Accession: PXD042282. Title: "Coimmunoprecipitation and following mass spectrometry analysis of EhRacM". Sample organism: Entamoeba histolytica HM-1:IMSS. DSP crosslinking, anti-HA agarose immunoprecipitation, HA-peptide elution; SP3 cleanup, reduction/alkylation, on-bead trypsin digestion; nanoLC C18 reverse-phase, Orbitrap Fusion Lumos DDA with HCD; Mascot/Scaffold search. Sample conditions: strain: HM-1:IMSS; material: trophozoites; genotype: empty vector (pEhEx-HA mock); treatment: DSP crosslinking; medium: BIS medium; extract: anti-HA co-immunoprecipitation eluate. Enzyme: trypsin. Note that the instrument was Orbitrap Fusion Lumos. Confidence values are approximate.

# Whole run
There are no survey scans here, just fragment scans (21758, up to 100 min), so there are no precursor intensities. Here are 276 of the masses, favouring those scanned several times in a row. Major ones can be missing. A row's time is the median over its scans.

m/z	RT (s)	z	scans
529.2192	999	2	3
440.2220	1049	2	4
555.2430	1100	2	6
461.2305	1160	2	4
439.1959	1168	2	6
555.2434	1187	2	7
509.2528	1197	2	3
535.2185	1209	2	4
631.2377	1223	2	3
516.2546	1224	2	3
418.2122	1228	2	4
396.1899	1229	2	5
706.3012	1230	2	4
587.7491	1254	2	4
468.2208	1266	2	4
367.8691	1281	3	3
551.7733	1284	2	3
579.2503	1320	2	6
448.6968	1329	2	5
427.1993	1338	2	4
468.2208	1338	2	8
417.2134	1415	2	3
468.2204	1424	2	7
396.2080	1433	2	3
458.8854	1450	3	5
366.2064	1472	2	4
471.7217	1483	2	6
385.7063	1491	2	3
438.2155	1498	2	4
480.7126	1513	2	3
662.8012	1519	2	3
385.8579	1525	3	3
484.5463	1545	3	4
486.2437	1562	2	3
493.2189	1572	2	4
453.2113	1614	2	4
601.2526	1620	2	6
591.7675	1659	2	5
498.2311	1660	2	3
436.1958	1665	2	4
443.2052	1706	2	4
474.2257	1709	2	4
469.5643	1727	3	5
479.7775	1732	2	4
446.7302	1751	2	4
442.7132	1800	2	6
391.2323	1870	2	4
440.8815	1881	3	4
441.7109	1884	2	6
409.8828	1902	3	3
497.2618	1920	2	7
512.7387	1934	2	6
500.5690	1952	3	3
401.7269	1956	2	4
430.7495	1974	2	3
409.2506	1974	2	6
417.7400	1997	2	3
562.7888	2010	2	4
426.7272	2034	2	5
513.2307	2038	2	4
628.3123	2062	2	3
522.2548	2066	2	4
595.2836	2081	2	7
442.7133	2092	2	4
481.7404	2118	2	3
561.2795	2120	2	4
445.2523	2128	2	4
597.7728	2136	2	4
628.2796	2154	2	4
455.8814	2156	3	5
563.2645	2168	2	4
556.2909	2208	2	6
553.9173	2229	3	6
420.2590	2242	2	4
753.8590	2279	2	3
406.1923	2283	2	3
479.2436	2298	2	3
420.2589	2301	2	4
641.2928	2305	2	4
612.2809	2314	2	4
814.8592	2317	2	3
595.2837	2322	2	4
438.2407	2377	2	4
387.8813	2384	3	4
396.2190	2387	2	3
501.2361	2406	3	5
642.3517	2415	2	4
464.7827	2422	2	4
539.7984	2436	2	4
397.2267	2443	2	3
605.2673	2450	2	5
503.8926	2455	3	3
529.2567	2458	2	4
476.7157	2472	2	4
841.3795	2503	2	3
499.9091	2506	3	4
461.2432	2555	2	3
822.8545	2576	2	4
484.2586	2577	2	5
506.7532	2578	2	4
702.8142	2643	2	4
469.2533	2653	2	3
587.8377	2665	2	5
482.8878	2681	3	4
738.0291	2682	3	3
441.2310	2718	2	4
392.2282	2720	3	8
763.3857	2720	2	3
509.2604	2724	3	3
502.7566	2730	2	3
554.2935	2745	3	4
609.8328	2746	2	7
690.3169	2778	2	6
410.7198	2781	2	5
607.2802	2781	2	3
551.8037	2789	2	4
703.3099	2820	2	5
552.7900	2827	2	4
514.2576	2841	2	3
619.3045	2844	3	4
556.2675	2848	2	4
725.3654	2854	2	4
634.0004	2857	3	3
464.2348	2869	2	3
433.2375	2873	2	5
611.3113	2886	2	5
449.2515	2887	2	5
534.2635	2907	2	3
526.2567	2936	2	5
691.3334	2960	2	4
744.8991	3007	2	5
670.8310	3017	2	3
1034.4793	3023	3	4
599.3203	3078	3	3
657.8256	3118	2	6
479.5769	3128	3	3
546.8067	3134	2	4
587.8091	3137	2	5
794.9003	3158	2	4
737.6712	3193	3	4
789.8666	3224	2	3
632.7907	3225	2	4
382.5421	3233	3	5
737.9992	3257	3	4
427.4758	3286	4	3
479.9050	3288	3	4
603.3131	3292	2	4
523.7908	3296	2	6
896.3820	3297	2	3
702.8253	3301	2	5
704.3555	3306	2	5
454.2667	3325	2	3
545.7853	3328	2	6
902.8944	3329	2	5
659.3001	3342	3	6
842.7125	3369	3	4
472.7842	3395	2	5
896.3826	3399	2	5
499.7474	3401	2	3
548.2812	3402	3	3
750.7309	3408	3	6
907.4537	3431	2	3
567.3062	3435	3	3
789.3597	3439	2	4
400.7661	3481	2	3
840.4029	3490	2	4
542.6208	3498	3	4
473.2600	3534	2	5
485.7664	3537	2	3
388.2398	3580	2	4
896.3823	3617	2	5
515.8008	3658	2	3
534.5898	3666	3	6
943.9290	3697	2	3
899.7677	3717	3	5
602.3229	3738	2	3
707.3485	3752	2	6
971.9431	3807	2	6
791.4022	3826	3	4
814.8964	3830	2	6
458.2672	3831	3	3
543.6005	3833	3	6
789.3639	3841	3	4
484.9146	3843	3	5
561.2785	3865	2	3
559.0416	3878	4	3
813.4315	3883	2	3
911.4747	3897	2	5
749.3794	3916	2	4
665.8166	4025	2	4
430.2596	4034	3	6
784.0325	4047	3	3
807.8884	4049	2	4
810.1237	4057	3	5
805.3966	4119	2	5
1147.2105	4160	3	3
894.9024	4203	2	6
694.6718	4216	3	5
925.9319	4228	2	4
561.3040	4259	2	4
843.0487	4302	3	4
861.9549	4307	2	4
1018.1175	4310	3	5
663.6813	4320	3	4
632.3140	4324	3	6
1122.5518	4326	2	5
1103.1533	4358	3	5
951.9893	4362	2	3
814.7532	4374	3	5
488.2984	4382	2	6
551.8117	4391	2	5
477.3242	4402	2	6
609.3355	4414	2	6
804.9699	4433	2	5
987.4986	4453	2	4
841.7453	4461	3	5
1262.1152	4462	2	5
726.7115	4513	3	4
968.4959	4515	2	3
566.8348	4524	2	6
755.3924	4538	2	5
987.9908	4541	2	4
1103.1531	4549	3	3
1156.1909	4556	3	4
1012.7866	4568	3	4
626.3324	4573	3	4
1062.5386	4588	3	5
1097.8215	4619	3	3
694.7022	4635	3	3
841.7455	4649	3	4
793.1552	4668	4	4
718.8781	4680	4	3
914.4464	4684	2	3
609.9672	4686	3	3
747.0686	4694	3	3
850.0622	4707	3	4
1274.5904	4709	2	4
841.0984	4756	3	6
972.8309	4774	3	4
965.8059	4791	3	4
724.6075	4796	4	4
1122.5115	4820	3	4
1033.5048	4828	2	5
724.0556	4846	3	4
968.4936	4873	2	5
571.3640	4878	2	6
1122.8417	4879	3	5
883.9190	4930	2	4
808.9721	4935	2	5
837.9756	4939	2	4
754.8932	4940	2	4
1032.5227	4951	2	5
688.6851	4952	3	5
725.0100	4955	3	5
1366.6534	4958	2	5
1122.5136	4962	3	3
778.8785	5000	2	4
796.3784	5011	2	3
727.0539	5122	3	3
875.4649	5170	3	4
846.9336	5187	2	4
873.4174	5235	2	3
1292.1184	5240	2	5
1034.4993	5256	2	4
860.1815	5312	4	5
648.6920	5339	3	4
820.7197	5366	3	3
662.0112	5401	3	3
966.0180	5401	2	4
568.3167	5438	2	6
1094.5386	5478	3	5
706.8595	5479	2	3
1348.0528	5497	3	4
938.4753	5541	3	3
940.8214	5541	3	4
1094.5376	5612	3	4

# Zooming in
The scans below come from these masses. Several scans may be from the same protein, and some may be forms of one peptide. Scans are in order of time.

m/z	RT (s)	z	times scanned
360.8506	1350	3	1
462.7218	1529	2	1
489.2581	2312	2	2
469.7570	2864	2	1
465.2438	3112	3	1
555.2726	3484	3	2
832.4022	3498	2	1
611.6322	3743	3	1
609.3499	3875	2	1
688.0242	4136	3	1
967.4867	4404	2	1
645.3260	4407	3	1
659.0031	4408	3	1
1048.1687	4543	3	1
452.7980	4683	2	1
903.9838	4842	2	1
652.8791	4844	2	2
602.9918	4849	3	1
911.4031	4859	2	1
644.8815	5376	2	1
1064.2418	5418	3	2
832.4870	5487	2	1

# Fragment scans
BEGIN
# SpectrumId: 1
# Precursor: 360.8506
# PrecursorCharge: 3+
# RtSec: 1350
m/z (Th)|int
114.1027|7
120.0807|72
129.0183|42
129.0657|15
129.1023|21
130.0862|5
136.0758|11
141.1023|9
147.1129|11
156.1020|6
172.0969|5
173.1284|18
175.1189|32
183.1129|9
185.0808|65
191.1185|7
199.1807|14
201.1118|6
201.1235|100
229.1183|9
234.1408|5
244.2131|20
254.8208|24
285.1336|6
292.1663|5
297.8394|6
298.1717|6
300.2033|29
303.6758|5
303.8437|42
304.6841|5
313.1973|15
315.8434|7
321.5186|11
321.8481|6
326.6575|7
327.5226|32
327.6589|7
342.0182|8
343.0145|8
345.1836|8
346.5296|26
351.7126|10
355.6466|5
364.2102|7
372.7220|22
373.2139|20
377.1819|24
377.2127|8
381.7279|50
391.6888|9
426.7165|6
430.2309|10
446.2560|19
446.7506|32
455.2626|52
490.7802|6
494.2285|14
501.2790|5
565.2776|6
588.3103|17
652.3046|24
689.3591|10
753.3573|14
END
Peak assignments:
175.1189 → y1
565.2776 → y4
652.3046 → y5
326.6575 → y5^2+
753.3573 → y6
377.1819 → y6^2+
426.7165 → y7^2+
229.1183 → b2
501.2790 → y4-CH4SO
588.3103 → y5-CH4SO
689.3591 → y6-CH4SO
345.1836 → y6-CH4SO^2+
201.1235 → a2
Best candidate: DIVTSDM(+15.99)KR
Estimated probability: 99%

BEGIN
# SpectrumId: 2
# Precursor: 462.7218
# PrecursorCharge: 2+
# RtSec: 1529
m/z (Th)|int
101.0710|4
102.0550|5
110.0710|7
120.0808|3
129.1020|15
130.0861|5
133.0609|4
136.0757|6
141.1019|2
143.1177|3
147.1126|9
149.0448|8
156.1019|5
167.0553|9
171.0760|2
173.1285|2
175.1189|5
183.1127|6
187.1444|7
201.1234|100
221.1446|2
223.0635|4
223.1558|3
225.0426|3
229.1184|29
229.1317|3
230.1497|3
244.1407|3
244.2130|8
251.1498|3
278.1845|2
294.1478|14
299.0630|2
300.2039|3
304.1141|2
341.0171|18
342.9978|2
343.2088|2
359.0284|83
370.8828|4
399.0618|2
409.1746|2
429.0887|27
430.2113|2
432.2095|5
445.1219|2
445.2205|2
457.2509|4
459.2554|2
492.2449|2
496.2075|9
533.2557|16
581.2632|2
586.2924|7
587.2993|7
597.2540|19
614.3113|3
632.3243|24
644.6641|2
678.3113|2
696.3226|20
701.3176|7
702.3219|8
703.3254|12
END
Against scan 1, the neutral mass is about 156.10 Da lighter. Recurring here: scan 1's b2. Moved by the same mass: that scan's y4 to 409.1746 (y3 here), y5 to 496.2075 (y4 here), y6 to 597.2540 (y5 here).
Peak assignments:
147.1126 → y1
294.1478 → y2
409.1746 → y3
496.2075 → y4
597.2540 → y5
696.3226 → y6
229.1184 → b2
129.1020 → y1-H2O
130.0861 → y1-NH3
230.1497 → y2-CH4SO
432.2095 → y4-CH4SO
533.2557 → y5-CH4SO
632.3243 → y6-CH4SO
678.3113 → y6-H2O
201.1234 → a2
304.1141 → internal TSD
Best candidate: DIVTSDM(+15.99)K
Estimated probability: 99%

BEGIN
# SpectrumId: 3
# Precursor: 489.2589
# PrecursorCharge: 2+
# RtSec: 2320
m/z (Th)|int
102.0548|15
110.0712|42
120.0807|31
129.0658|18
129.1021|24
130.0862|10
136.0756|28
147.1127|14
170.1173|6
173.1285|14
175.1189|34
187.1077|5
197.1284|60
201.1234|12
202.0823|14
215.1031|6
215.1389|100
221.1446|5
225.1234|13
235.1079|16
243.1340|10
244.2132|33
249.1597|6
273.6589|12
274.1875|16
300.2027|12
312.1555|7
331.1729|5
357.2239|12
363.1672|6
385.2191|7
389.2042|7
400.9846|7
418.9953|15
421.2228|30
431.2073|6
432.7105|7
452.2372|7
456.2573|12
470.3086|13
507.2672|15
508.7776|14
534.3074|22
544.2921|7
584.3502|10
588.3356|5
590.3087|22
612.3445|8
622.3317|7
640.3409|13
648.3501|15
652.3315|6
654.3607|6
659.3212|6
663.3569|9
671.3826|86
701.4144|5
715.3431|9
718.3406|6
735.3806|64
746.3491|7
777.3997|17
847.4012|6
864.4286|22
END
Peak assignments:
175.1189 → y1
274.1875 → y2
421.2228 → y3
534.3074 → y4
648.3501 → y5
735.3806 → y6
243.1340 → b2
357.2239 → y3-CH4SO
470.3086 → y4-CH4SO
584.3502 → y5-CH4SO
671.3826 → y6-CH4SO
225.1234 → b2-H2O
312.1555 → b3-H2O
102.0548 → a1
215.1389 → a2
Best candidate: EISNIM(+15.99)VR
Estimated probability: 99%

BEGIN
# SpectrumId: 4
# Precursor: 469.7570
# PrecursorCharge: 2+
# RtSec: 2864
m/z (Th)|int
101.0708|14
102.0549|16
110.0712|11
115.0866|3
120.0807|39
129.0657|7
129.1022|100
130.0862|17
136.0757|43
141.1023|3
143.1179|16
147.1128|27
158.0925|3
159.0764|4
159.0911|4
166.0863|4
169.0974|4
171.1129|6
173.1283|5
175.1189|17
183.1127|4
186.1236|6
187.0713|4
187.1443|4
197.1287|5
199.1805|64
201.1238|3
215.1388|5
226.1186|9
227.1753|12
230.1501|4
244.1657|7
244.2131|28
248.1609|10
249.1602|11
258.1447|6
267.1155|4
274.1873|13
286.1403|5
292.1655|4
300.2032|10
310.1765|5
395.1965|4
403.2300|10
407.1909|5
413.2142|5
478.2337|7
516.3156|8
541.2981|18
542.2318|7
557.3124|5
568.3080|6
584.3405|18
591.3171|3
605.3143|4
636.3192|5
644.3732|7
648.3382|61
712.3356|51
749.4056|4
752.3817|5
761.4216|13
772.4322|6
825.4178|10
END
Peak assignments:
147.1128 → y1
248.1609 → y2
395.1965 → y3
542.2318 → y4
712.3356 → y6
825.4178 → y7
413.2142 → y7^2+
227.1753 → b2
129.1022 → y1-H2O
130.0862 → y1-NH3
230.1501 → y2-H2O
478.2337 → y4-CH4SO
591.3171 → y5-CH4SO
648.3382 → y6-CH4SO
761.4216 → y7-CH4SO
199.1805 → a2
Best candidate: LLGLM(+15.99)M(+15.99)TK
Estimated probability: 99%

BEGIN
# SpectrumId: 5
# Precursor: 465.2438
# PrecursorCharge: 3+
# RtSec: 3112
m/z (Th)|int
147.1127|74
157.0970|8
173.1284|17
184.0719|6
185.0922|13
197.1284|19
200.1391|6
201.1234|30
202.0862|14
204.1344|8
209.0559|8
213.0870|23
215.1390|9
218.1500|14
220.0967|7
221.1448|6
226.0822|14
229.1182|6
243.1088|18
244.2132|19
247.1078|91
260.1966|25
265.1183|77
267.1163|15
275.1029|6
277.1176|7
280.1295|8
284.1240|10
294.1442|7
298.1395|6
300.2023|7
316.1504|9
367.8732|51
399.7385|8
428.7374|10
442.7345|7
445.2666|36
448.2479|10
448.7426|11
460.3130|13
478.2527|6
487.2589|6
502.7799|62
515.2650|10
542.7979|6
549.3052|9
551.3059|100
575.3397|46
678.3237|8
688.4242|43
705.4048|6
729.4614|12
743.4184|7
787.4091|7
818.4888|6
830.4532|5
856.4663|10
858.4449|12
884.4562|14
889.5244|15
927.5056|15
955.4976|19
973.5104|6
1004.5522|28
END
Peak assignments:
147.1127 → y1
218.1500 → y2
549.3052 → y5
705.4048 → y6
818.4888 → y7
889.5244 → y8
445.2666 → y8^2+
1004.5522 → y9
502.7799 → y9^2+
551.3059 → y10^2+
367.8732 → y10^3+
200.1391 → y2-H2O
201.1234 → y2-NH3
542.7979 → y10-NH3^2+
275.1029 → b2-H2O
265.1183 → a2
284.1240 → internal PDA
Best candidate: EYPDALRPSFAK
Estimated probability: 99%

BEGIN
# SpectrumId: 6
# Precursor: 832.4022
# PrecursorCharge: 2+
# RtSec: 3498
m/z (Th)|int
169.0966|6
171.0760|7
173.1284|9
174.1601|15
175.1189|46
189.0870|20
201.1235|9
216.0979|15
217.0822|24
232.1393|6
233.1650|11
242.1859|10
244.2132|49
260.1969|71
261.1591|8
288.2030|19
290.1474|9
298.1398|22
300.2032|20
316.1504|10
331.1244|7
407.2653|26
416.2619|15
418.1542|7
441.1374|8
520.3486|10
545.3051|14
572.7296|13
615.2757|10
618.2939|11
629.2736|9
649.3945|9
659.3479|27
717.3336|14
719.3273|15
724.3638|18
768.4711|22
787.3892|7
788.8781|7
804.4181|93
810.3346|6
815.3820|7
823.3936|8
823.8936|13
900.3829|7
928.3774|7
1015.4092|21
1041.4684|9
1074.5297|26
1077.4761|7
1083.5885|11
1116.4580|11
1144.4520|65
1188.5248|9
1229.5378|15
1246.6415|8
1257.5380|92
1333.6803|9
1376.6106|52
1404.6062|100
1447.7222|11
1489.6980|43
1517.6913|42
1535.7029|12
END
Peak assignments:
260.1969 → y2
407.2653 → y3
520.3486 → y4
649.3945 → y5
1083.5885 → y8
1246.6415 → y9
1333.6803 → y10
1447.7222 → y11
724.3638 → y11^2+
788.8781 → y12^2+
217.0822 → b2
331.1244 → b3
418.1542 → b4
900.3829 → b7
1015.4092 → b8
1144.4520 → b9
572.7296 → b9^2+
1257.5380 → b10
629.2736 → b10^2+
1404.6062 → b11
1517.6913 → b12
242.1859 → y2-H2O
189.0870 → a2
1116.4580 → a9
1229.5378 → a10
1376.6106 → a11
1489.6980 → a12
823.3936 → p-H2O^2+
823.8936 → p-NH3^2+
233.1650 → internal LF-CO
261.1591 → internal LF
Best candidate: SENSYYRDELFLK
Estimated probability: 99%

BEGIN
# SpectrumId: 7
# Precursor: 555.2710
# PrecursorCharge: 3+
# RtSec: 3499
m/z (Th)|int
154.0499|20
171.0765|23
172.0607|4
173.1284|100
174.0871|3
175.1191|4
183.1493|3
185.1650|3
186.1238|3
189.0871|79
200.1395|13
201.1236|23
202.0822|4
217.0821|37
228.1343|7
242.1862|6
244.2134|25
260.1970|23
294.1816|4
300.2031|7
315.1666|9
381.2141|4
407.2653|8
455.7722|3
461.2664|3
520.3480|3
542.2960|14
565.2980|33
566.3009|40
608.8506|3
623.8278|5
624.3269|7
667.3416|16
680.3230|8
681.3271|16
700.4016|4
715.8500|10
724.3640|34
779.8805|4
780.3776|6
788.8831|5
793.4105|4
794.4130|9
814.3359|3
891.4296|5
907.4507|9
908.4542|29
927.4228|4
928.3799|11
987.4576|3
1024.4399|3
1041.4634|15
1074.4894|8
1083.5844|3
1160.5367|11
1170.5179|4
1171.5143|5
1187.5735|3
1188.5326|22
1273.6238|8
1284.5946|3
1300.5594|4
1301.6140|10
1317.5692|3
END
Same neutral mass as scan 6, at another charge and at about the same time. Recurring here: that scan's b2, y2, y3, y4, y8, y11^2+ and y12^2+.
Peak assignments:
260.1970 → y2
407.2653 → y3
520.3480 → y4
1083.5844 → y8
542.2960 → y8^2+
623.8278 → y9^2+
667.3416 → y10^2+
724.3640 → y11^2+
788.8831 → y12^2+
217.0821 → b2
242.1862 → y2-H2O
715.8500 → y11-NH3^2+
779.8805 → y12-H2O^2+
780.3776 → y12-NH3^2+
189.0871 → a2
624.3269 → y9^2+ M+1
Best candidate: SENSYYRDELFLK
Estimated probability: 99%
Probable co-eluting peptide: SLNIDPSSFK, charge 2, m/z 554.29; its peaks: b2 201.1236, y2 294.1816, b3 315.1666, y3 381.2141, y5 565.2980, y6 680.3230, y7 793.4105, y8 907.4507

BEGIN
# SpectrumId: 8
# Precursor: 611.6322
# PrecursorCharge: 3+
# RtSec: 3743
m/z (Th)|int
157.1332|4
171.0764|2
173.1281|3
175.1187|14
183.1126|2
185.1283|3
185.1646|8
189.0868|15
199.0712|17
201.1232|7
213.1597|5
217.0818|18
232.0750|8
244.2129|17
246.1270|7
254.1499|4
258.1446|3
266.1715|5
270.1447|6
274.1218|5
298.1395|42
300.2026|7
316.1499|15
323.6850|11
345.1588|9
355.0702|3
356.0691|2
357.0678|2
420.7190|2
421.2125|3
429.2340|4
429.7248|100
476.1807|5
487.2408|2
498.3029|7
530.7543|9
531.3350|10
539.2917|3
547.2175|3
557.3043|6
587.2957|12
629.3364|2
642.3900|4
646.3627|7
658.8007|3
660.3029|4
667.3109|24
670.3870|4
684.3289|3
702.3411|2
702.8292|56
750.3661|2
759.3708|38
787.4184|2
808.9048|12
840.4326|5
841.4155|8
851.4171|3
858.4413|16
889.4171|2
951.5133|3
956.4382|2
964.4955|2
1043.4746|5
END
Peak assignments:
175.1187 → y1
531.3350 → y4
266.1715 → y4^2+
646.3627 → y5
323.6850 → y5^2+
858.4413 → y7
429.7248 → y7^2+
487.2408 → y8^2+
530.7543 → y9^2+
587.2957 → y10^2+
667.3109 → y11^2+
702.8292 → y12^2+
759.3708 → y13^2+
808.9048 → y14^2+
217.0818 → b2
316.1499 → b3
429.2340 → b4
660.3029 → b6
629.3364 → y5-NH3
840.4326 → y7-H2O
841.4155 → y7-NH3
420.7190 → y7-H2O^2+
421.2125 → y7-NH3^2+
956.4382 → y8-NH3
1043.4746 → y9-NH3
658.8007 → y11-NH3^2+
750.3661 → y13-H2O^2+
199.0712 → b2-H2O
298.1395 → b3-H2O
189.0868 → a2
157.1332 → internal LA-CO
173.1281 → internal TV-CO
183.1126 → internal TV-H2O
185.1283 → internal LA
185.1646 → internal VL-CO
201.1232 → internal TV
213.1597 → internal VL
232.0750 → internal AC(+57.02)
246.1270 → internal C(+57.02)L-CO
274.1218 → internal C(+57.02)L
345.1588 → internal LAC(+57.02)
476.1807 → internal C(+57.02)LSD
684.3289 → internal PDDSLR
Best candidate: DTVLAC(+57.02)LSDPDDSLRR
Estimated probability: 99%

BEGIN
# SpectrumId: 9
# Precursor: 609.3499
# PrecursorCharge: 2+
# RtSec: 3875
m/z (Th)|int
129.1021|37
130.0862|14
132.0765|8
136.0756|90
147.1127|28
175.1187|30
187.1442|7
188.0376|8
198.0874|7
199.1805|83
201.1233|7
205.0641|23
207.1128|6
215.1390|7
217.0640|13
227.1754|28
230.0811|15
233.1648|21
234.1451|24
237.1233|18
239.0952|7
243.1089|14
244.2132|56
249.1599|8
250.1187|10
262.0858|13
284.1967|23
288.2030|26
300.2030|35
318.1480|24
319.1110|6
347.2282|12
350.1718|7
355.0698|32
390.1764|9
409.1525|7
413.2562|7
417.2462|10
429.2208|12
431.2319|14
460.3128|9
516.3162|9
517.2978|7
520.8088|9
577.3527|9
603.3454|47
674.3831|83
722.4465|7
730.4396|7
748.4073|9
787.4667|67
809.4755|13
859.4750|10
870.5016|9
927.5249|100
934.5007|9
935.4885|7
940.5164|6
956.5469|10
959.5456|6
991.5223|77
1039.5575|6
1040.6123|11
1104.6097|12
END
Peak assignments:
175.1187 → y1
288.2030 → y2
417.2462 → y3
516.3162 → y4
603.3454 → y5
674.3831 → y6
787.4667 → y7
934.5007 → y8
991.5223 → y9
1104.6097 → y10
227.1754 → b2
284.1967 → b3
431.2319 → b4
870.5016 → y8-CH4SO
927.5249 → y9-CH4SO
1040.6123 → y10-CH4SO
199.1805 → a2
577.3527 → p-CH4SO^2+
318.1480 → internal LGM(+15.99)
Best candidate: ILGM(+15.99)LASVELR
Estimated probability: 99%
Probable co-eluting peptide: M(+15.99)NFSYVLLSK, charge 2, m/z 609.32; its peaks: y1 147.1127, y2 234.1451, b2 262.0858, y3 347.2282, b3 409.1525, y4 460.3128, y6 722.4465, y7 809.4755, y8 956.5469

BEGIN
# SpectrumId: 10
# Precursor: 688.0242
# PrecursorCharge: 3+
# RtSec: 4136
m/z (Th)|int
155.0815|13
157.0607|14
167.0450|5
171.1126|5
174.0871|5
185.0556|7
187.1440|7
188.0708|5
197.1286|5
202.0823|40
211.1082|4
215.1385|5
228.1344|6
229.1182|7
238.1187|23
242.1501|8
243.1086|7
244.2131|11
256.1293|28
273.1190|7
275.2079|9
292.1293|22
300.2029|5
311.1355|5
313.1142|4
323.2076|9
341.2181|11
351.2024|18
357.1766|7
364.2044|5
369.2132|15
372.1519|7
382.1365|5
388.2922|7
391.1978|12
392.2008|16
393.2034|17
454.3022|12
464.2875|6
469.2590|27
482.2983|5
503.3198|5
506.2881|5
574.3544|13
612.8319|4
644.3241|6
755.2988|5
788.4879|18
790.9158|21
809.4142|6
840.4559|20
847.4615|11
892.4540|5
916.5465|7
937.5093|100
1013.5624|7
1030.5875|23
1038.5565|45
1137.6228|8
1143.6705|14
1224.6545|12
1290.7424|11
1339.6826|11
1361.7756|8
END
Peak assignments:
275.2079 → y2
388.2922 → y3
503.3198 → y4
574.3544 → y5
788.4879 → y7
916.5465 → y8
1030.5875 → y9
1143.6705 → y10
1290.7424 → y11
1361.7756 → y12
202.0823 → b2
273.1190 → b3
1013.5624 → y9-NH3
185.0556 → b2-NH3
313.1142 → b4-NH3
755.2988 → b8-NH3
174.0871 → a2
243.1086 → internal NAG
372.1519 → internal NEQ
Best candidate: SNAGNEQAFINQTIADIKK
Estimated probability: 99%

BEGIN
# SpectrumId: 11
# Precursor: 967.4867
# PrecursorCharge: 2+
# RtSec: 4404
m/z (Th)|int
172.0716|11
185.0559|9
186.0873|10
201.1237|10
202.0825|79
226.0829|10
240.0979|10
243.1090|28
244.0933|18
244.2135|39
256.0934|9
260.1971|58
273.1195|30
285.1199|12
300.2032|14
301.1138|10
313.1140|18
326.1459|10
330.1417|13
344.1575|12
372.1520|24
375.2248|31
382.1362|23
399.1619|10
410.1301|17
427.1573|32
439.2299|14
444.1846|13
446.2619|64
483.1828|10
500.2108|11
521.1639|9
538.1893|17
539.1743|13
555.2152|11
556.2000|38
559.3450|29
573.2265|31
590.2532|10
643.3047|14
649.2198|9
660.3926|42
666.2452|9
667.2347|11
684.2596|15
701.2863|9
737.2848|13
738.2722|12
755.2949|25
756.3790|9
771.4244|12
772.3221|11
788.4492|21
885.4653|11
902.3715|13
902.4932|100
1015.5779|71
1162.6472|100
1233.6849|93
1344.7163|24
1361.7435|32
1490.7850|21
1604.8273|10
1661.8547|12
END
Relative to scan 10, this peptide measures about 128.09 Da lighter. Recurring here: that scan's b2 and b3. Shifted by that mass: that scan's y3 to 260.1971 (y2 here), y4 to 375.2248 (y3 here), y5 to 446.2619 (y4 here), y7 to 660.3926 (y6 here), y8 to 788.4492 (y7 here).
Peak assignments:
260.1971 → y2
375.2248 → y3
446.2619 → y4
559.3450 → y5
660.3926 → y6
788.4492 → y7
902.4932 → y8
1015.5779 → y9
1162.6472 → y10
1233.6849 → y11
1361.7435 → y12
1490.7850 → y13
1604.8273 → y14
1661.8547 → y15
202.0825 → b2
273.1195 → b3
330.1417 → b4
444.1846 → b5
573.2265 → b6
701.2863 → b7
772.3221 → b8
771.4244 → y7-NH3
885.4653 → y8-NH3
1344.7163 → y12-NH3
185.0559 → b2-NH3
256.0934 → b3-NH3
313.1140 → b4-NH3
427.1573 → b5-NH3
555.2152 → b6-H2O
556.2000 → b6-NH3
684.2596 → b7-NH3
755.2949 → b8-NH3
902.3715 → b9-NH3
172.0716 → internal GN
186.0873 → internal NA
226.0829 → internal NE-H2O
243.1090 → internal NQ
244.0933 → internal NE
301.1138 → internal GNE
326.1459 → internal NQT-H2O
344.1575 → internal NQT
372.1520 → internal NEQ
Best candidate: SNAGNEQAFINQTIADIK
Estimated probability: 99%

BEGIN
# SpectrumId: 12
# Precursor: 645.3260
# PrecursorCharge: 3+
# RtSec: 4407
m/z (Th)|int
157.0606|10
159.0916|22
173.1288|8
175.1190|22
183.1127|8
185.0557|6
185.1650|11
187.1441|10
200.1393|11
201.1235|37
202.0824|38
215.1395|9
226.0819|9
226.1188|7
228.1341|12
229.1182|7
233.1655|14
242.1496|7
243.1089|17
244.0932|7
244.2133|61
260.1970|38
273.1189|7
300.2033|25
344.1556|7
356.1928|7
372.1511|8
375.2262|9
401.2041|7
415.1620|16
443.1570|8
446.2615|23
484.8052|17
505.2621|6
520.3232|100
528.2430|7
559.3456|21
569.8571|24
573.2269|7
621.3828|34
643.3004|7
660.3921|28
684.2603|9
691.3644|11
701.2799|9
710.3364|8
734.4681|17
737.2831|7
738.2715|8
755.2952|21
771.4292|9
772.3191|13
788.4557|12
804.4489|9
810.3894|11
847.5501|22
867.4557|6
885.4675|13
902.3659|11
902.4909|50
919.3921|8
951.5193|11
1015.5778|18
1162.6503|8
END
Same neutral mass as scan 11, in a different charge state and at about the same time. Shared peaks include that scan's y3, y4, y5, y6, y7, y8, y9 and y10.
Peak assignments:
260.1970 → y2
375.2262 → y3
446.2615 → y4
559.3456 → y5
660.3921 → y6
788.4557 → y7
902.4909 → y8
1015.5778 → y9
1162.6503 → y10
202.0824 → b2
273.1189 → b3
573.2269 → b6
701.2799 → b7
772.3191 → b8
919.3921 → b9
771.4292 → y7-NH3
885.4675 → y8-NH3
185.0557 → b2-NH3
684.2603 → b7-NH3
755.2952 → b8-NH3
902.3659 → b9-NH3
243.1089 → internal NAG
344.1556 → internal NQT
356.1928 → internal INQ
372.1511 → internal NEQ
401.2041 → internal TIAD
Best candidate: SNAGNEQAFINQTIADIK
Estimated probability: 99%
Probable co-eluting peptide: DLQNLQSWFISVDKDK, charge 3, m/z 646.00; its peaks: b2 229.1182, y4 505.2621, y6 691.3644, y7 804.4489, y8 951.5193

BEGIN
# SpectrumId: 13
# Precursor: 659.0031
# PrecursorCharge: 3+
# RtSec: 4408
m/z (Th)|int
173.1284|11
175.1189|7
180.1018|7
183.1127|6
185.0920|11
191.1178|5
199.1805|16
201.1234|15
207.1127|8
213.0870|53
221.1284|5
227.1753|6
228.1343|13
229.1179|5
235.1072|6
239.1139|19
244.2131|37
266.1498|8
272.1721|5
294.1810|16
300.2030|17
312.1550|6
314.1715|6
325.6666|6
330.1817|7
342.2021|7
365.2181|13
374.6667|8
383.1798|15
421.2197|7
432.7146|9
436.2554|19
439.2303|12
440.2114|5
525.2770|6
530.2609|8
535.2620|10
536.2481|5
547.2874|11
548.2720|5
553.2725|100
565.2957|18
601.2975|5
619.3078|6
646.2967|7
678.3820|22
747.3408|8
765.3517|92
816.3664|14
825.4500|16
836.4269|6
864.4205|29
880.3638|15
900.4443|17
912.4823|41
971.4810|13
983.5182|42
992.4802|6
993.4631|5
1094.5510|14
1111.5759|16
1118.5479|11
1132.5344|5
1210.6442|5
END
Peak assignments:
294.1810 → y2
365.2181 → y3
183.1127 → y3^2+
436.2554 → y4
565.2957 → y5
678.3820 → y6
825.4500 → y7
912.4823 → y8
983.5182 → y9
1111.5759 → y10
1210.6442 → y11
239.1139 → b2
439.2303 → b4
553.2725 → b5
325.6666 → b6^2+
765.3517 → b7
383.1798 → b7^2+
864.4205 → b8
432.7146 → b8^2+
992.4802 → b9
547.2874 → y5-H2O
548.2720 → y5-NH3
1094.5510 → y10-NH3
421.2197 → b4-H2O
535.2620 → b5-H2O
536.2481 → b5-NH3
747.3408 → b7-H2O
374.6667 → b7-NH3^2+
1132.5344 → b11-H2O
525.2770 → a5
836.4269 → a8
173.1284 → internal SL-CO
185.0920 → internal PD-CO
201.1234 → internal SL
207.1127 → internal SF-CO
213.0870 → internal PD
228.1343 → internal LN
235.1072 → internal SF
312.1550 → internal PDV
314.1715 → internal LEA
440.2114 → internal LNPD
Best candidate: HTSLNPDVQASFLEAAFK
Estimated probability: 99%

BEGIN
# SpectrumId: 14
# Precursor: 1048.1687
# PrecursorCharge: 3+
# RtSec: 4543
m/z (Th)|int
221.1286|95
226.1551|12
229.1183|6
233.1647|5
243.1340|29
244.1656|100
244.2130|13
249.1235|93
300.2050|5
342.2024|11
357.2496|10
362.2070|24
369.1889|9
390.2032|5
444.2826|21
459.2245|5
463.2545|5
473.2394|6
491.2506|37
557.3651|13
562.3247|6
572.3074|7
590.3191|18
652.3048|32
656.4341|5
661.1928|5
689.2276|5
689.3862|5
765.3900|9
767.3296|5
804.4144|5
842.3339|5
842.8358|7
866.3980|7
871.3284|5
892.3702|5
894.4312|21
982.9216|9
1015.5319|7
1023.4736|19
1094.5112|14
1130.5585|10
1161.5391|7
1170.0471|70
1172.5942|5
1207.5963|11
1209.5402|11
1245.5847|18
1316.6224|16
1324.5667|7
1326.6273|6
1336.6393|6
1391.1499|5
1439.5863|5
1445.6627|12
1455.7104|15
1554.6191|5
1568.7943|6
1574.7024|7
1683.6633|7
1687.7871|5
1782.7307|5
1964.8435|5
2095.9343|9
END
Peak assignments:
244.1656 → y2
357.2496 → y3
444.2826 → y4
557.3651 → y5
656.4341 → y6
1015.5319 → y9
1130.5585 → y10
1245.5847 → y11
1316.6224 → y12
1445.6627 → y13
1574.7024 → y14
1687.7871 → y15
1170.0471 → y21^2+
1326.6273 → y24^2+
1391.1499 → y25^2+
249.1235 → b2
362.2070 → b3
491.2506 → b4
590.3191 → b5
689.3862 → b6
804.4144 → b7
1172.5942 → b10
1455.7104 → b13
1568.7943 → b14
226.1551 → y2-H2O
1161.5391 → y21-NH3^2+
473.2394 → b4-H2O
572.3074 → b5-H2O
221.1286 → a2
463.2545 → a4
562.3247 → a5
229.1183 → internal EV
243.1340 → internal IE
342.2024 → internal IEV
369.1889 → internal DPR
390.2032 → internal FIE
652.3048 → internal PRDPAD
Best candidate: TFIEVVDPRDPADIEEADDDDEVISIPK
Estimated probability: 99%

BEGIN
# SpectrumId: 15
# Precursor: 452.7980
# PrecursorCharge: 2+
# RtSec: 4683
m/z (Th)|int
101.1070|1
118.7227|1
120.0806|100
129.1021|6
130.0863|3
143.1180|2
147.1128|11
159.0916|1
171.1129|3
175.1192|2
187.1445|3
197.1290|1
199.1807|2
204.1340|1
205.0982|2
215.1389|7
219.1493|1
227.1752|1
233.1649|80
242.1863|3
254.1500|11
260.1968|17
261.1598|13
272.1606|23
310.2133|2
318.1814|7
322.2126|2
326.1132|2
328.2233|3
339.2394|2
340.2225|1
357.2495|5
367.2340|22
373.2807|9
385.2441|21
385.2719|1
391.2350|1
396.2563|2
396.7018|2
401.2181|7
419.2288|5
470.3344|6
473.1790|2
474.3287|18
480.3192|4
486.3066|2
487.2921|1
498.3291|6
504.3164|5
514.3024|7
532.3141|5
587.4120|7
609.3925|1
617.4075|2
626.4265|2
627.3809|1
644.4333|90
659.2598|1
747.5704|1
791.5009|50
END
Peak assignments:
147.1128 → y1
260.1968 → y2
373.2807 → y3
474.3287 → y4
587.4120 → y5
644.4333 → y6
791.5009 → y7
396.2563 → y7^2+
261.1598 → b2
318.1814 → b3
532.3141 → b5
129.1021 → y1-H2O
130.0863 → y1-NH3
242.1863 → y2-H2O
626.4265 → y6-H2O
514.3024 → b5-H2O
627.3809 → b6-H2O
233.1649 → a2
504.3164 → a5
143.1180 → internal GI-CO
171.1129 → internal GI
187.1445 → internal IT-CO
197.1290 → internal IT-H2O
199.1807 → internal LL-CO
205.0982 → internal FG
215.1389 → internal IT
227.1752 → internal LL
254.1500 → internal GIT-H2O
272.1606 → internal GIT
310.2133 → internal ITL-H2O
328.2233 → internal ITL
385.2441 → internal GITL
419.2288 → internal FGIT
101.1070 → Imm-K
120.0806 → Imm-F
Best candidate: LFGITLLK
Estimated probability: 99%

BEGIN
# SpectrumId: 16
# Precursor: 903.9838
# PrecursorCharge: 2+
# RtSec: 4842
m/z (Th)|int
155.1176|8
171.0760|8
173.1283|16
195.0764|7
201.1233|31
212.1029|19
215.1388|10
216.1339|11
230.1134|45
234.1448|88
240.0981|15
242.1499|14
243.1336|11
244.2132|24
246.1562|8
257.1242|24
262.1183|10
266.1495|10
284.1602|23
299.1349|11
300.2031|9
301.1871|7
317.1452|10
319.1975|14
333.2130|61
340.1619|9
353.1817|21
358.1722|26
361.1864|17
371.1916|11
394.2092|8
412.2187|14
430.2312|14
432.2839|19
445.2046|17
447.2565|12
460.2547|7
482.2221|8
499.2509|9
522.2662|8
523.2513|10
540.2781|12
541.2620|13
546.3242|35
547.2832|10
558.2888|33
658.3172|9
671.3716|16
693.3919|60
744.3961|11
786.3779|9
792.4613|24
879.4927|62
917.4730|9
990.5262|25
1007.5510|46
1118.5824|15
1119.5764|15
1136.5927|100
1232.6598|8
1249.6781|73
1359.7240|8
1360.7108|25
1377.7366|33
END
Peak assignments:
234.1448 → y2
333.2130 → y3
432.2839 → y4
546.3242 → y5
693.3919 → y6
792.4613 → y7
879.4927 → y8
1007.5510 → y9
1136.5927 → y10
1249.6781 → y11
1377.7366 → y12
201.1233 → b2
430.2312 → b4
558.2888 → b5
671.3716 → b6
216.1339 → y2-H2O
990.5262 → y9-NH3
1118.5824 → y10-H2O
1119.5764 → y10-NH3
1232.6598 → y11-NH3
1359.7240 → y12-H2O
1360.7108 → y12-NH3
744.3961 → y13-H2O^2+
284.1602 → b3-H2O
412.2187 → b4-H2O
540.2781 → b5-H2O
541.2620 → b5-NH3
173.1283 → a2
212.1029 → internal TQ-H2O
215.1388 → internal LE-CO
230.1134 → internal TQ
242.1499 → internal QL
243.1336 → internal LE
257.1242 → internal QQ
262.1183 → internal FN
299.1349 → internal STQ-H2O
317.1452 → internal STQ
340.1619 → internal TQQ-H2O
353.1817 → internal QLE-H2O
358.1722 → internal TQQ
361.1864 → internal VFN
371.1916 → internal QLE
445.2046 → internal STQQ
460.2547 → internal VFNV
499.2509 → internal QQLE
Best candidate: LSTQQLEQSVFNVVSK
Estimated probability: 99%

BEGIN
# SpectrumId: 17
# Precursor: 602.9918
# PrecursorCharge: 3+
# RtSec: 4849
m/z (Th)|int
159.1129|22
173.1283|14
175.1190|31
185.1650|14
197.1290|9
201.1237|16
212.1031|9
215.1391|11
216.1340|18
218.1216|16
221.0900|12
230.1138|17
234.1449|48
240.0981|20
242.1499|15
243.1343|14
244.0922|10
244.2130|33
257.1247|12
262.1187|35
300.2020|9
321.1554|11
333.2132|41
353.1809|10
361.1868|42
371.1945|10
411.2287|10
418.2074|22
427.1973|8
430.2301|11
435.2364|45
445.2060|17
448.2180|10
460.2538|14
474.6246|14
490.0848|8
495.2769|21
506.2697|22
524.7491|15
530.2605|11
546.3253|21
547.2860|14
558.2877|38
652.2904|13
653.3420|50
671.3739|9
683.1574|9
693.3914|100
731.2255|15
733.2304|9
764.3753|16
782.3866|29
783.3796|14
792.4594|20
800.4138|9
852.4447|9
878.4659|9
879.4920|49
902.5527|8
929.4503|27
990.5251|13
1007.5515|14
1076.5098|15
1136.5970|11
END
Same neutral mass as scan 16, in a different charge state and at about the same time. Shared peaks include that scan's y2, y3, y5, y6, y7, y8, y9 and y10.
Peak assignments:
234.1449 → y2
333.2132 → y3
546.3253 → y5
693.3914 → y6
792.4594 → y7
879.4920 → y8
1007.5515 → y9
1136.5970 → y10
201.1237 → b2
430.2301 → b4
558.2877 → b5
671.3739 → b6
800.4138 → b7
216.1340 → y2-H2O
990.5251 → y9-NH3
495.2769 → y9-H2O^2+
173.1283 → a2
353.1809 → internal QLE-H2O
361.1868 → internal VFN
371.1945 → internal QLE
445.2060 → internal STQQ
448.2180 → internal SVFN
460.2538 → internal VFNV
Best candidate: LSTQQLEQSVFNVVSK
Estimated probability: 99%

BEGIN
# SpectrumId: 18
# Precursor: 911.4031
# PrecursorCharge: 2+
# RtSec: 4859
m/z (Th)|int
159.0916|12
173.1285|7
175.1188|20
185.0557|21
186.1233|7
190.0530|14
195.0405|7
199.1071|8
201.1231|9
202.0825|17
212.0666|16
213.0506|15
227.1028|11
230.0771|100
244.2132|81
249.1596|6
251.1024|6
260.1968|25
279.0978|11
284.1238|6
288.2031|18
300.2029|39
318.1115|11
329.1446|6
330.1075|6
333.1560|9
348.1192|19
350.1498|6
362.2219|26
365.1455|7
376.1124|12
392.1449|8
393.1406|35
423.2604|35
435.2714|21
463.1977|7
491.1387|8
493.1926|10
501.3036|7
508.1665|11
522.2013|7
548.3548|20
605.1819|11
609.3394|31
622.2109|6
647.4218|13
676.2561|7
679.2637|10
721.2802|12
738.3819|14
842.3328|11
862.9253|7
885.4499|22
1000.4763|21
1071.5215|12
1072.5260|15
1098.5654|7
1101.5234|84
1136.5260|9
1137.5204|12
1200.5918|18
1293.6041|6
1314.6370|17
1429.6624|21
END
Peak assignments:
260.1968 → y2
423.2604 → y3
609.3394 → y4
738.3819 → y5
885.4499 → y6
1000.4763 → y7
1101.5234 → y8
1200.5918 → y9
1314.6370 → y10
1429.6624 → y11
230.0771 → b2
393.1406 → b3
508.1665 → b4
622.2109 → b5
721.2802 → b6
212.0666 → b2-H2O
213.0506 → b2-NH3
376.1124 → b3-NH3
491.1387 → b4-NH3
605.1819 → b5-NH3
202.0825 → a2
365.1455 → a3
173.1285 → internal VT-CO
201.1231 → internal VT
251.1024 → internal YD-CO
279.0978 → internal YD
329.1446 → internal DNV
350.1498 → internal WY
392.1449 → internal DFE
463.1977 → internal FEW
493.1926 → internal TDFE
159.0916 → Imm-W
Best candidate: DNYDNVTDFEWYLK
Estimated probability: 99%

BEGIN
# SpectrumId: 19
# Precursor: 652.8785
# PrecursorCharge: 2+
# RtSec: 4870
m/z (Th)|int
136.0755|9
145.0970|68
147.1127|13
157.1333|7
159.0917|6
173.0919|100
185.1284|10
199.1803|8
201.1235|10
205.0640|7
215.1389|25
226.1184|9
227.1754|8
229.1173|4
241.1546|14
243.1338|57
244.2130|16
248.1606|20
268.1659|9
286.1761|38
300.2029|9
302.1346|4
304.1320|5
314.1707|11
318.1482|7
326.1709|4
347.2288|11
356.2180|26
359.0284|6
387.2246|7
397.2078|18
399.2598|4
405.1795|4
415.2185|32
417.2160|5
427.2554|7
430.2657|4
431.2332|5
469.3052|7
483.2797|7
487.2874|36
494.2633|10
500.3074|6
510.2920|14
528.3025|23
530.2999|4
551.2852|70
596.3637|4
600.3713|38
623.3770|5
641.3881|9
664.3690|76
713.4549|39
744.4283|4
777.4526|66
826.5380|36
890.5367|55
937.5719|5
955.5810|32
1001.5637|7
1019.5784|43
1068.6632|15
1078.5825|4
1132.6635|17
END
Peak assignments:
147.1127 → y1
248.1606 → y2
347.2288 → y3
494.2633 → y4
551.2852 → y5
664.3690 → y6
777.4526 → y7
890.5367 → y8
1019.5784 → y9
510.2920 → y9^2+
1132.6635 → y10
173.0919 → b2
286.1761 → b3
415.2185 → b4
528.3025 → b5
641.3881 → b6
430.2657 → y4-CH4SO
487.2874 → y5-CH4SO
600.3713 → y6-CH4SO
713.4549 → y7-CH4SO
826.5380 → y8-CH4SO
955.5810 → y9-CH4SO
1001.5637 → y9-H2O
1068.6632 → y10-CH4SO
268.1659 → b3-H2O
397.2078 → b4-H2O
623.3770 → b6-H2O
145.0970 → a2
387.2246 → a4
500.3074 → a5
157.1333 → internal AL-CO
185.1284 → internal AL
199.1803 → internal LL-CO
201.1235 → internal VT
205.0640 → internal GM(+15.99)
215.1389 → internal LE-CO
227.1754 → internal LL
243.1338 → internal LE
304.1320 → internal GM(+15.99)V
314.1707 → internal ALE
318.1482 → internal IGM(+15.99)
356.2180 → internal LEL
405.1795 → internal GM(+15.99)VT
417.2160 → internal IGM(+15.99)V
427.2554 → internal ALEL
431.2332 → internal LIGM(+15.99)
469.3052 → internal LELL
Best candidate: TALELLIGM(+15.99)VTK
Estimated probability: 99%

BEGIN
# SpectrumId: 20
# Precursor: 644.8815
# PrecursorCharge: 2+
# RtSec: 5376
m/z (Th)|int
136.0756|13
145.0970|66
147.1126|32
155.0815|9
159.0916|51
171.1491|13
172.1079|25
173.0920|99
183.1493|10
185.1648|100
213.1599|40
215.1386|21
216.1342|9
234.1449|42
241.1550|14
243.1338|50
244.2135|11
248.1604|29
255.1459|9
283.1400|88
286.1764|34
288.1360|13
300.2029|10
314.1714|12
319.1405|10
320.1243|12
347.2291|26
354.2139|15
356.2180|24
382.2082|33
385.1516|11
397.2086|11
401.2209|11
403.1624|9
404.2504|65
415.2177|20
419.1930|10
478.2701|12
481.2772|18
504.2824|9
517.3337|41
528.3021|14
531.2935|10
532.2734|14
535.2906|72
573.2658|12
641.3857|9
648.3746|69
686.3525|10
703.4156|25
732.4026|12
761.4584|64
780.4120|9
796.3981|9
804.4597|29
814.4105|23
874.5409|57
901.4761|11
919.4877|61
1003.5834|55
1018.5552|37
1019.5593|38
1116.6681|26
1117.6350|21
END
Relative to scan 19, the neutral mass is about 15.99 Da lighter. Recurring here: that scan's b2, b3, b4, b5, b6, y1, y2 and y3. Moved by the same mass: scan 19's y4 to 478.2701, y5 to 535.2906, y6 to 648.3746, y7 to 761.4584, y8 to 874.5409.
Peak assignments:
147.1126 → y1
248.1604 → y2
347.2291 → y3
478.2701 → y4
535.2906 → y5
648.3746 → y6
761.4584 → y7
874.5409 → y8
1003.5834 → y9
1116.6681 → y10
173.0920 → b2
286.1764 → b3
415.2177 → b4
528.3021 → b5
641.3857 → b6
155.0815 → b2-H2O
397.2086 → b4-H2O
145.0970 → a2
288.1360 → internal GMV
314.1714 → internal ALE
356.2180 → internal LEL
401.2209 → internal IGMV
Best candidate: TALELLIGMVTK
Estimated probability: 99%
Probable co-eluting peptide: VLNGFPGQVVDTWLGLSK, charge 3, m/z 644.02; its peaks: b2 213.1599, y2 234.1449, y4 404.2504, y5 517.3337, b5 531.2935, y6 703.4156, y7 804.4597, y8 919.4877, y9 1018.5552

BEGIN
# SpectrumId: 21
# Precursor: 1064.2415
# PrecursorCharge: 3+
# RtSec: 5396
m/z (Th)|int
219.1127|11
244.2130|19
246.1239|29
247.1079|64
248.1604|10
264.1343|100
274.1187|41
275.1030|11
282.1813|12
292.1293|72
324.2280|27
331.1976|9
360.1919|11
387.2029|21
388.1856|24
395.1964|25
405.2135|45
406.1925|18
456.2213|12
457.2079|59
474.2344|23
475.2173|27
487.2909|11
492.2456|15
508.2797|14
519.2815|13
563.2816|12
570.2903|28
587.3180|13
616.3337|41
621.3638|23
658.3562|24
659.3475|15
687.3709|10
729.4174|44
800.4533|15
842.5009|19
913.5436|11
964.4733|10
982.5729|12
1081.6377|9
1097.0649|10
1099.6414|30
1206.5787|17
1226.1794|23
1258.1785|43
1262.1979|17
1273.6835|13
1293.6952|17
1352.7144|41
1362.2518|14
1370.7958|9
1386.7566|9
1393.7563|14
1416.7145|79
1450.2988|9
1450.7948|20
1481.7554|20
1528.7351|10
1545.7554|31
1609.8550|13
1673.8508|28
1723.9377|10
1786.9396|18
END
Peak assignments:
248.1604 → y2
395.1964 → y3
508.2797 → y4
621.3638 → y5
964.4733 → y8
1206.5787 → y10
1416.7145 → y12
1545.7554 → y13
1673.8508 → y14
1786.9396 → y15
1258.1785 → y21^2+
1293.6952 → y22^2+
1393.7563 → y24^2+
1450.2988 → y25^2+
292.1293 → b2
405.2135 → b3
492.2456 → b4
331.1976 → y3-CH4SO
1352.7144 → y12-CH4SO
1481.7554 → y13-CH4SO
1528.7351 → y13-NH3
1609.8550 → y14-CH4SO
1226.1794 → y21-CH4SO^2+
274.1187 → b2-H2O
275.1030 → b2-NH3
387.2029 → b3-H2O
388.1856 → b3-NH3
474.2344 → b4-H2O
475.2173 → b4-NH3
587.3180 → b5-H2O
658.3562 → b6-H2O
1273.6835 → b11-H2O
1386.7566 → b12-H2O
264.1343 → a2
282.1813 → internal LAP
324.2280 → internal PIL
457.2079 → internal NNDL
487.2909 → internal PILY
519.2815 → internal ILYE
616.3337 → internal PILYE
729.4174 → internal PILYEI
1450.7948 → y25^2+ M+1
Best candidate: QYISLAPILYEIIKEPINQNNDLLM(+15.99)TK
Estimated probability: 99%

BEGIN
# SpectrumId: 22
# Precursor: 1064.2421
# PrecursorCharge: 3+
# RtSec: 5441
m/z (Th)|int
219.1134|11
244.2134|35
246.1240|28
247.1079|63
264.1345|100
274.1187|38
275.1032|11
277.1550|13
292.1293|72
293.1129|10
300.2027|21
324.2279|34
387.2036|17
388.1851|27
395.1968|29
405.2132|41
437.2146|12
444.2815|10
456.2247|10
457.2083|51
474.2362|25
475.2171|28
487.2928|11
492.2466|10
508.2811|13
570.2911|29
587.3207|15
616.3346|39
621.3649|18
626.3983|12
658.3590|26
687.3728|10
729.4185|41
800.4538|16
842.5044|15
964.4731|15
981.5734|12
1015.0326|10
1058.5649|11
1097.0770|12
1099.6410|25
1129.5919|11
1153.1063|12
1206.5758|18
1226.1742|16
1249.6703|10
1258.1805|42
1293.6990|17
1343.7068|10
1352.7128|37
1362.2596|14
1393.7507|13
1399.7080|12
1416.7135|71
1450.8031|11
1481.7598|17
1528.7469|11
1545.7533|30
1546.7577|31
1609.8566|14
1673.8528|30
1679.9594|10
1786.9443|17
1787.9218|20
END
Same precursor as scan 21. Recurring here: that scan's y10, y12, y13, y14, y15, y21^2+, y22^2+ and y24^2+.
Peak assignments:
395.1968 → y3
508.2811 → y4
621.3649 → y5
964.4731 → y8
1206.5758 → y10
1416.7135 → y12
1545.7533 → y13
1673.8528 → y14
1786.9443 → y15
1015.0326 → y17^2+
1153.1063 → y19^2+
1258.1805 → y21^2+
1293.6990 → y22^2+
1393.7507 → y24^2+
292.1293 → b2
405.2132 → b3
492.2466 → b4
444.2815 → y4-CH4SO
1352.7128 → y12-CH4SO
1399.7080 → y12-NH3
1481.7598 → y13-CH4SO
1528.7469 → y13-NH3
1609.8566 → y14-CH4SO
1226.1742 → y21-CH4SO^2+
1249.6703 → y21-NH3^2+
274.1187 → b2-H2O
275.1032 → b2-NH3
387.2036 → b3-H2O
388.1851 → b3-NH3
474.2362 → b4-H2O
475.2171 → b4-NH3
587.3207 → b5-H2O
658.3590 → b6-H2O
981.5734 → b9-H2O
264.1345 → a2
1058.5649 → p-NH3^3+
277.1550 → internal YI
293.1129 → internal YE
324.2279 → internal PIL
487.2928 → internal PILY
616.3346 → internal PILYE
729.4185 → internal PILYEI
1546.7577 → y13 M+1
Best candidate: QYISLAPILYEIIKEPINQNNDLLM(+15.99)TK
Estimated probability: 99%

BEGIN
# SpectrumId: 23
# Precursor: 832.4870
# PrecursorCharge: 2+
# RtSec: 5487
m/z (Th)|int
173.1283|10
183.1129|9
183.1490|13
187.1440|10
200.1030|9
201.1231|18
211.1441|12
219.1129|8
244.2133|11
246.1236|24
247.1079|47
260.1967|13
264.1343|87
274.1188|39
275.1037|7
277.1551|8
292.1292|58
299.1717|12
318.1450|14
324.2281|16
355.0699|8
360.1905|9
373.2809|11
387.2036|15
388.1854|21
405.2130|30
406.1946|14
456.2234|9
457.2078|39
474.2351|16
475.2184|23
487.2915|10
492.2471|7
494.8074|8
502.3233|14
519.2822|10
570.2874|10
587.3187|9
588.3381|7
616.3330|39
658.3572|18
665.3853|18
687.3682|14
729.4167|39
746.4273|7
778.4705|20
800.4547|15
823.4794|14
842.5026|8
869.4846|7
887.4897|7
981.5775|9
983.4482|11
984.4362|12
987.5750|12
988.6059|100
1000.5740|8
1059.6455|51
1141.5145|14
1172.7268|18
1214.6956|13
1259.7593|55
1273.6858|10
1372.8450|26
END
Against scan 21, this peptide measures about 1526.74 Da lighter. Recurring here: scan 21's b2, b3 and b4. Moved by the same mass, divided by the ion's charge: that scan's y15 to 260.1967 (y2 here), y21^2+ to 494.8074 (y8^2+ here).
Peak assignments:
260.1967 → y2
373.2809 → y3
502.3233 → y4
665.3853 → y5
778.4705 → y6
988.6059 → y8
494.8074 → y8^2+
1059.6455 → y9
1172.7268 → y10
1259.7593 → y11
1372.8450 → y12
292.1292 → b2
405.2130 → b3
492.2471 → b4
274.1188 → b2-H2O
275.1037 → b2-NH3
387.2036 → b3-H2O
388.1854 → b3-NH3
474.2351 → b4-H2O
475.2184 → b4-NH3
587.3187 → b5-H2O
658.3572 → b6-H2O
869.4846 → b8-NH3
981.5775 → b9-H2O
1273.6858 → b11-H2O
264.1343 → a2
823.4794 → p-H2O^2+
173.1283 → internal IS-CO
183.1129 → internal IS-H2O
183.1490 → internal PI-CO
201.1231 → internal IS
211.1441 → internal PI
277.1551 → internal YI
324.2281 → internal PIL
406.1946 → internal LYE
487.2915 → internal PILY
519.2822 → internal ILYE
616.3330 → internal PILYE
729.4167 → internal PILYEI
Best candidate: QYISLAPILYEIIK
Estimated probability: 99%

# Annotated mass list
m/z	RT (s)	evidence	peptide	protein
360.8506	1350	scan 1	DIVTSDM(+15.99)KR	AP-3 complex subunit delta (C4M1X4)
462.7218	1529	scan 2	DIVTSDM(+15.99)K	AP-3 complex subunit delta (C4M1X4)
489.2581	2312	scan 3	EISNIM(+15.99)VR	AP-3 complex subunit delta (C4M1X4)
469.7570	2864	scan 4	LLGLM(+15.99)M(+15.99)TK	AP-3 complex subunit delta (C4M1X4)
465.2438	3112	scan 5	EYPDALRPSFAK	AP-3 complex subunit delta (C4M1X4)
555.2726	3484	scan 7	SENSYYRDELFLK	AP-3 complex subunit delta (C4M1X4)
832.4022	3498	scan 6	SENSYYRDELFLK	AP-3 complex subunit delta (C4M1X4)
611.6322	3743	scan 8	DTVLAC(+57.02)LSDPDDSLRR	AP-3 complex subunit delta (C4M1X4)
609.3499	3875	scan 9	ILGM(+15.99)LASVELR	AP-3 complex subunit delta (C4M1X4)
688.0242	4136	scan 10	SNAGNEQAFINQTIADIKK	AP-3 complex subunit delta (C4M1X4)
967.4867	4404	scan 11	SNAGNEQAFINQTIADIK	AP-3 complex subunit delta (C4M1X4)
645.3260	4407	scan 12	SNAGNEQAFINQTIADIK	AP-3 complex subunit delta (C4M1X4)
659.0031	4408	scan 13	HTSLNPDVQASFLEAAFK	AP-3 complex subunit delta (C4M1X4)
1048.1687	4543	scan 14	TFIEVVDPRDPADIEEADDDDEVISIPK	AP-3 complex subunit delta (C4M1X4)
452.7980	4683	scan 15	LFGITLLK	AP-3 complex subunit delta (C4M1X4)
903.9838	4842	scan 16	LSTQQLEQSVFNVVSK	AP-3 complex subunit delta (C4M1X4)
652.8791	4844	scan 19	TALELLIGM(+15.99)VTK	AP-3 complex subunit delta (C4M1X4)
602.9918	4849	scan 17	LSTQQLEQSVFNVVSK	AP-3 complex subunit delta (C4M1X4)
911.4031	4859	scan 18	DNYDNVTDFEWYLK	AP-3 complex subunit delta (C4M1X4)
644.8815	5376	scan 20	TALELLIGMVTK	AP-3 complex subunit delta (C4M1X4)
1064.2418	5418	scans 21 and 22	QYISLAPILYEIIKEPINQNNDLLM(+15.99)TK	AP-3 complex subunit delta (C4M1X4)
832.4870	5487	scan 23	QYISLAPILYEIIK	AP-3 complex subunit delta (C4M1X4)

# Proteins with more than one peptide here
- Scans 1, 2, 3, 4, 5, 6, 7, 8, 9, 10, 11, 12, 13, 14, 15, 16, 17, 18, 19, 20, 21, 22 and 23: 18 peptides of AP-3 complex subunit delta (EHI_164810, C4M1X4). These scans cover residues 30-57, 178-189, 219-245, 249-259, 324-331, 341-368, 385-397, 405-418, 423-446, 452-459 and 508-553 of its 1030 residues.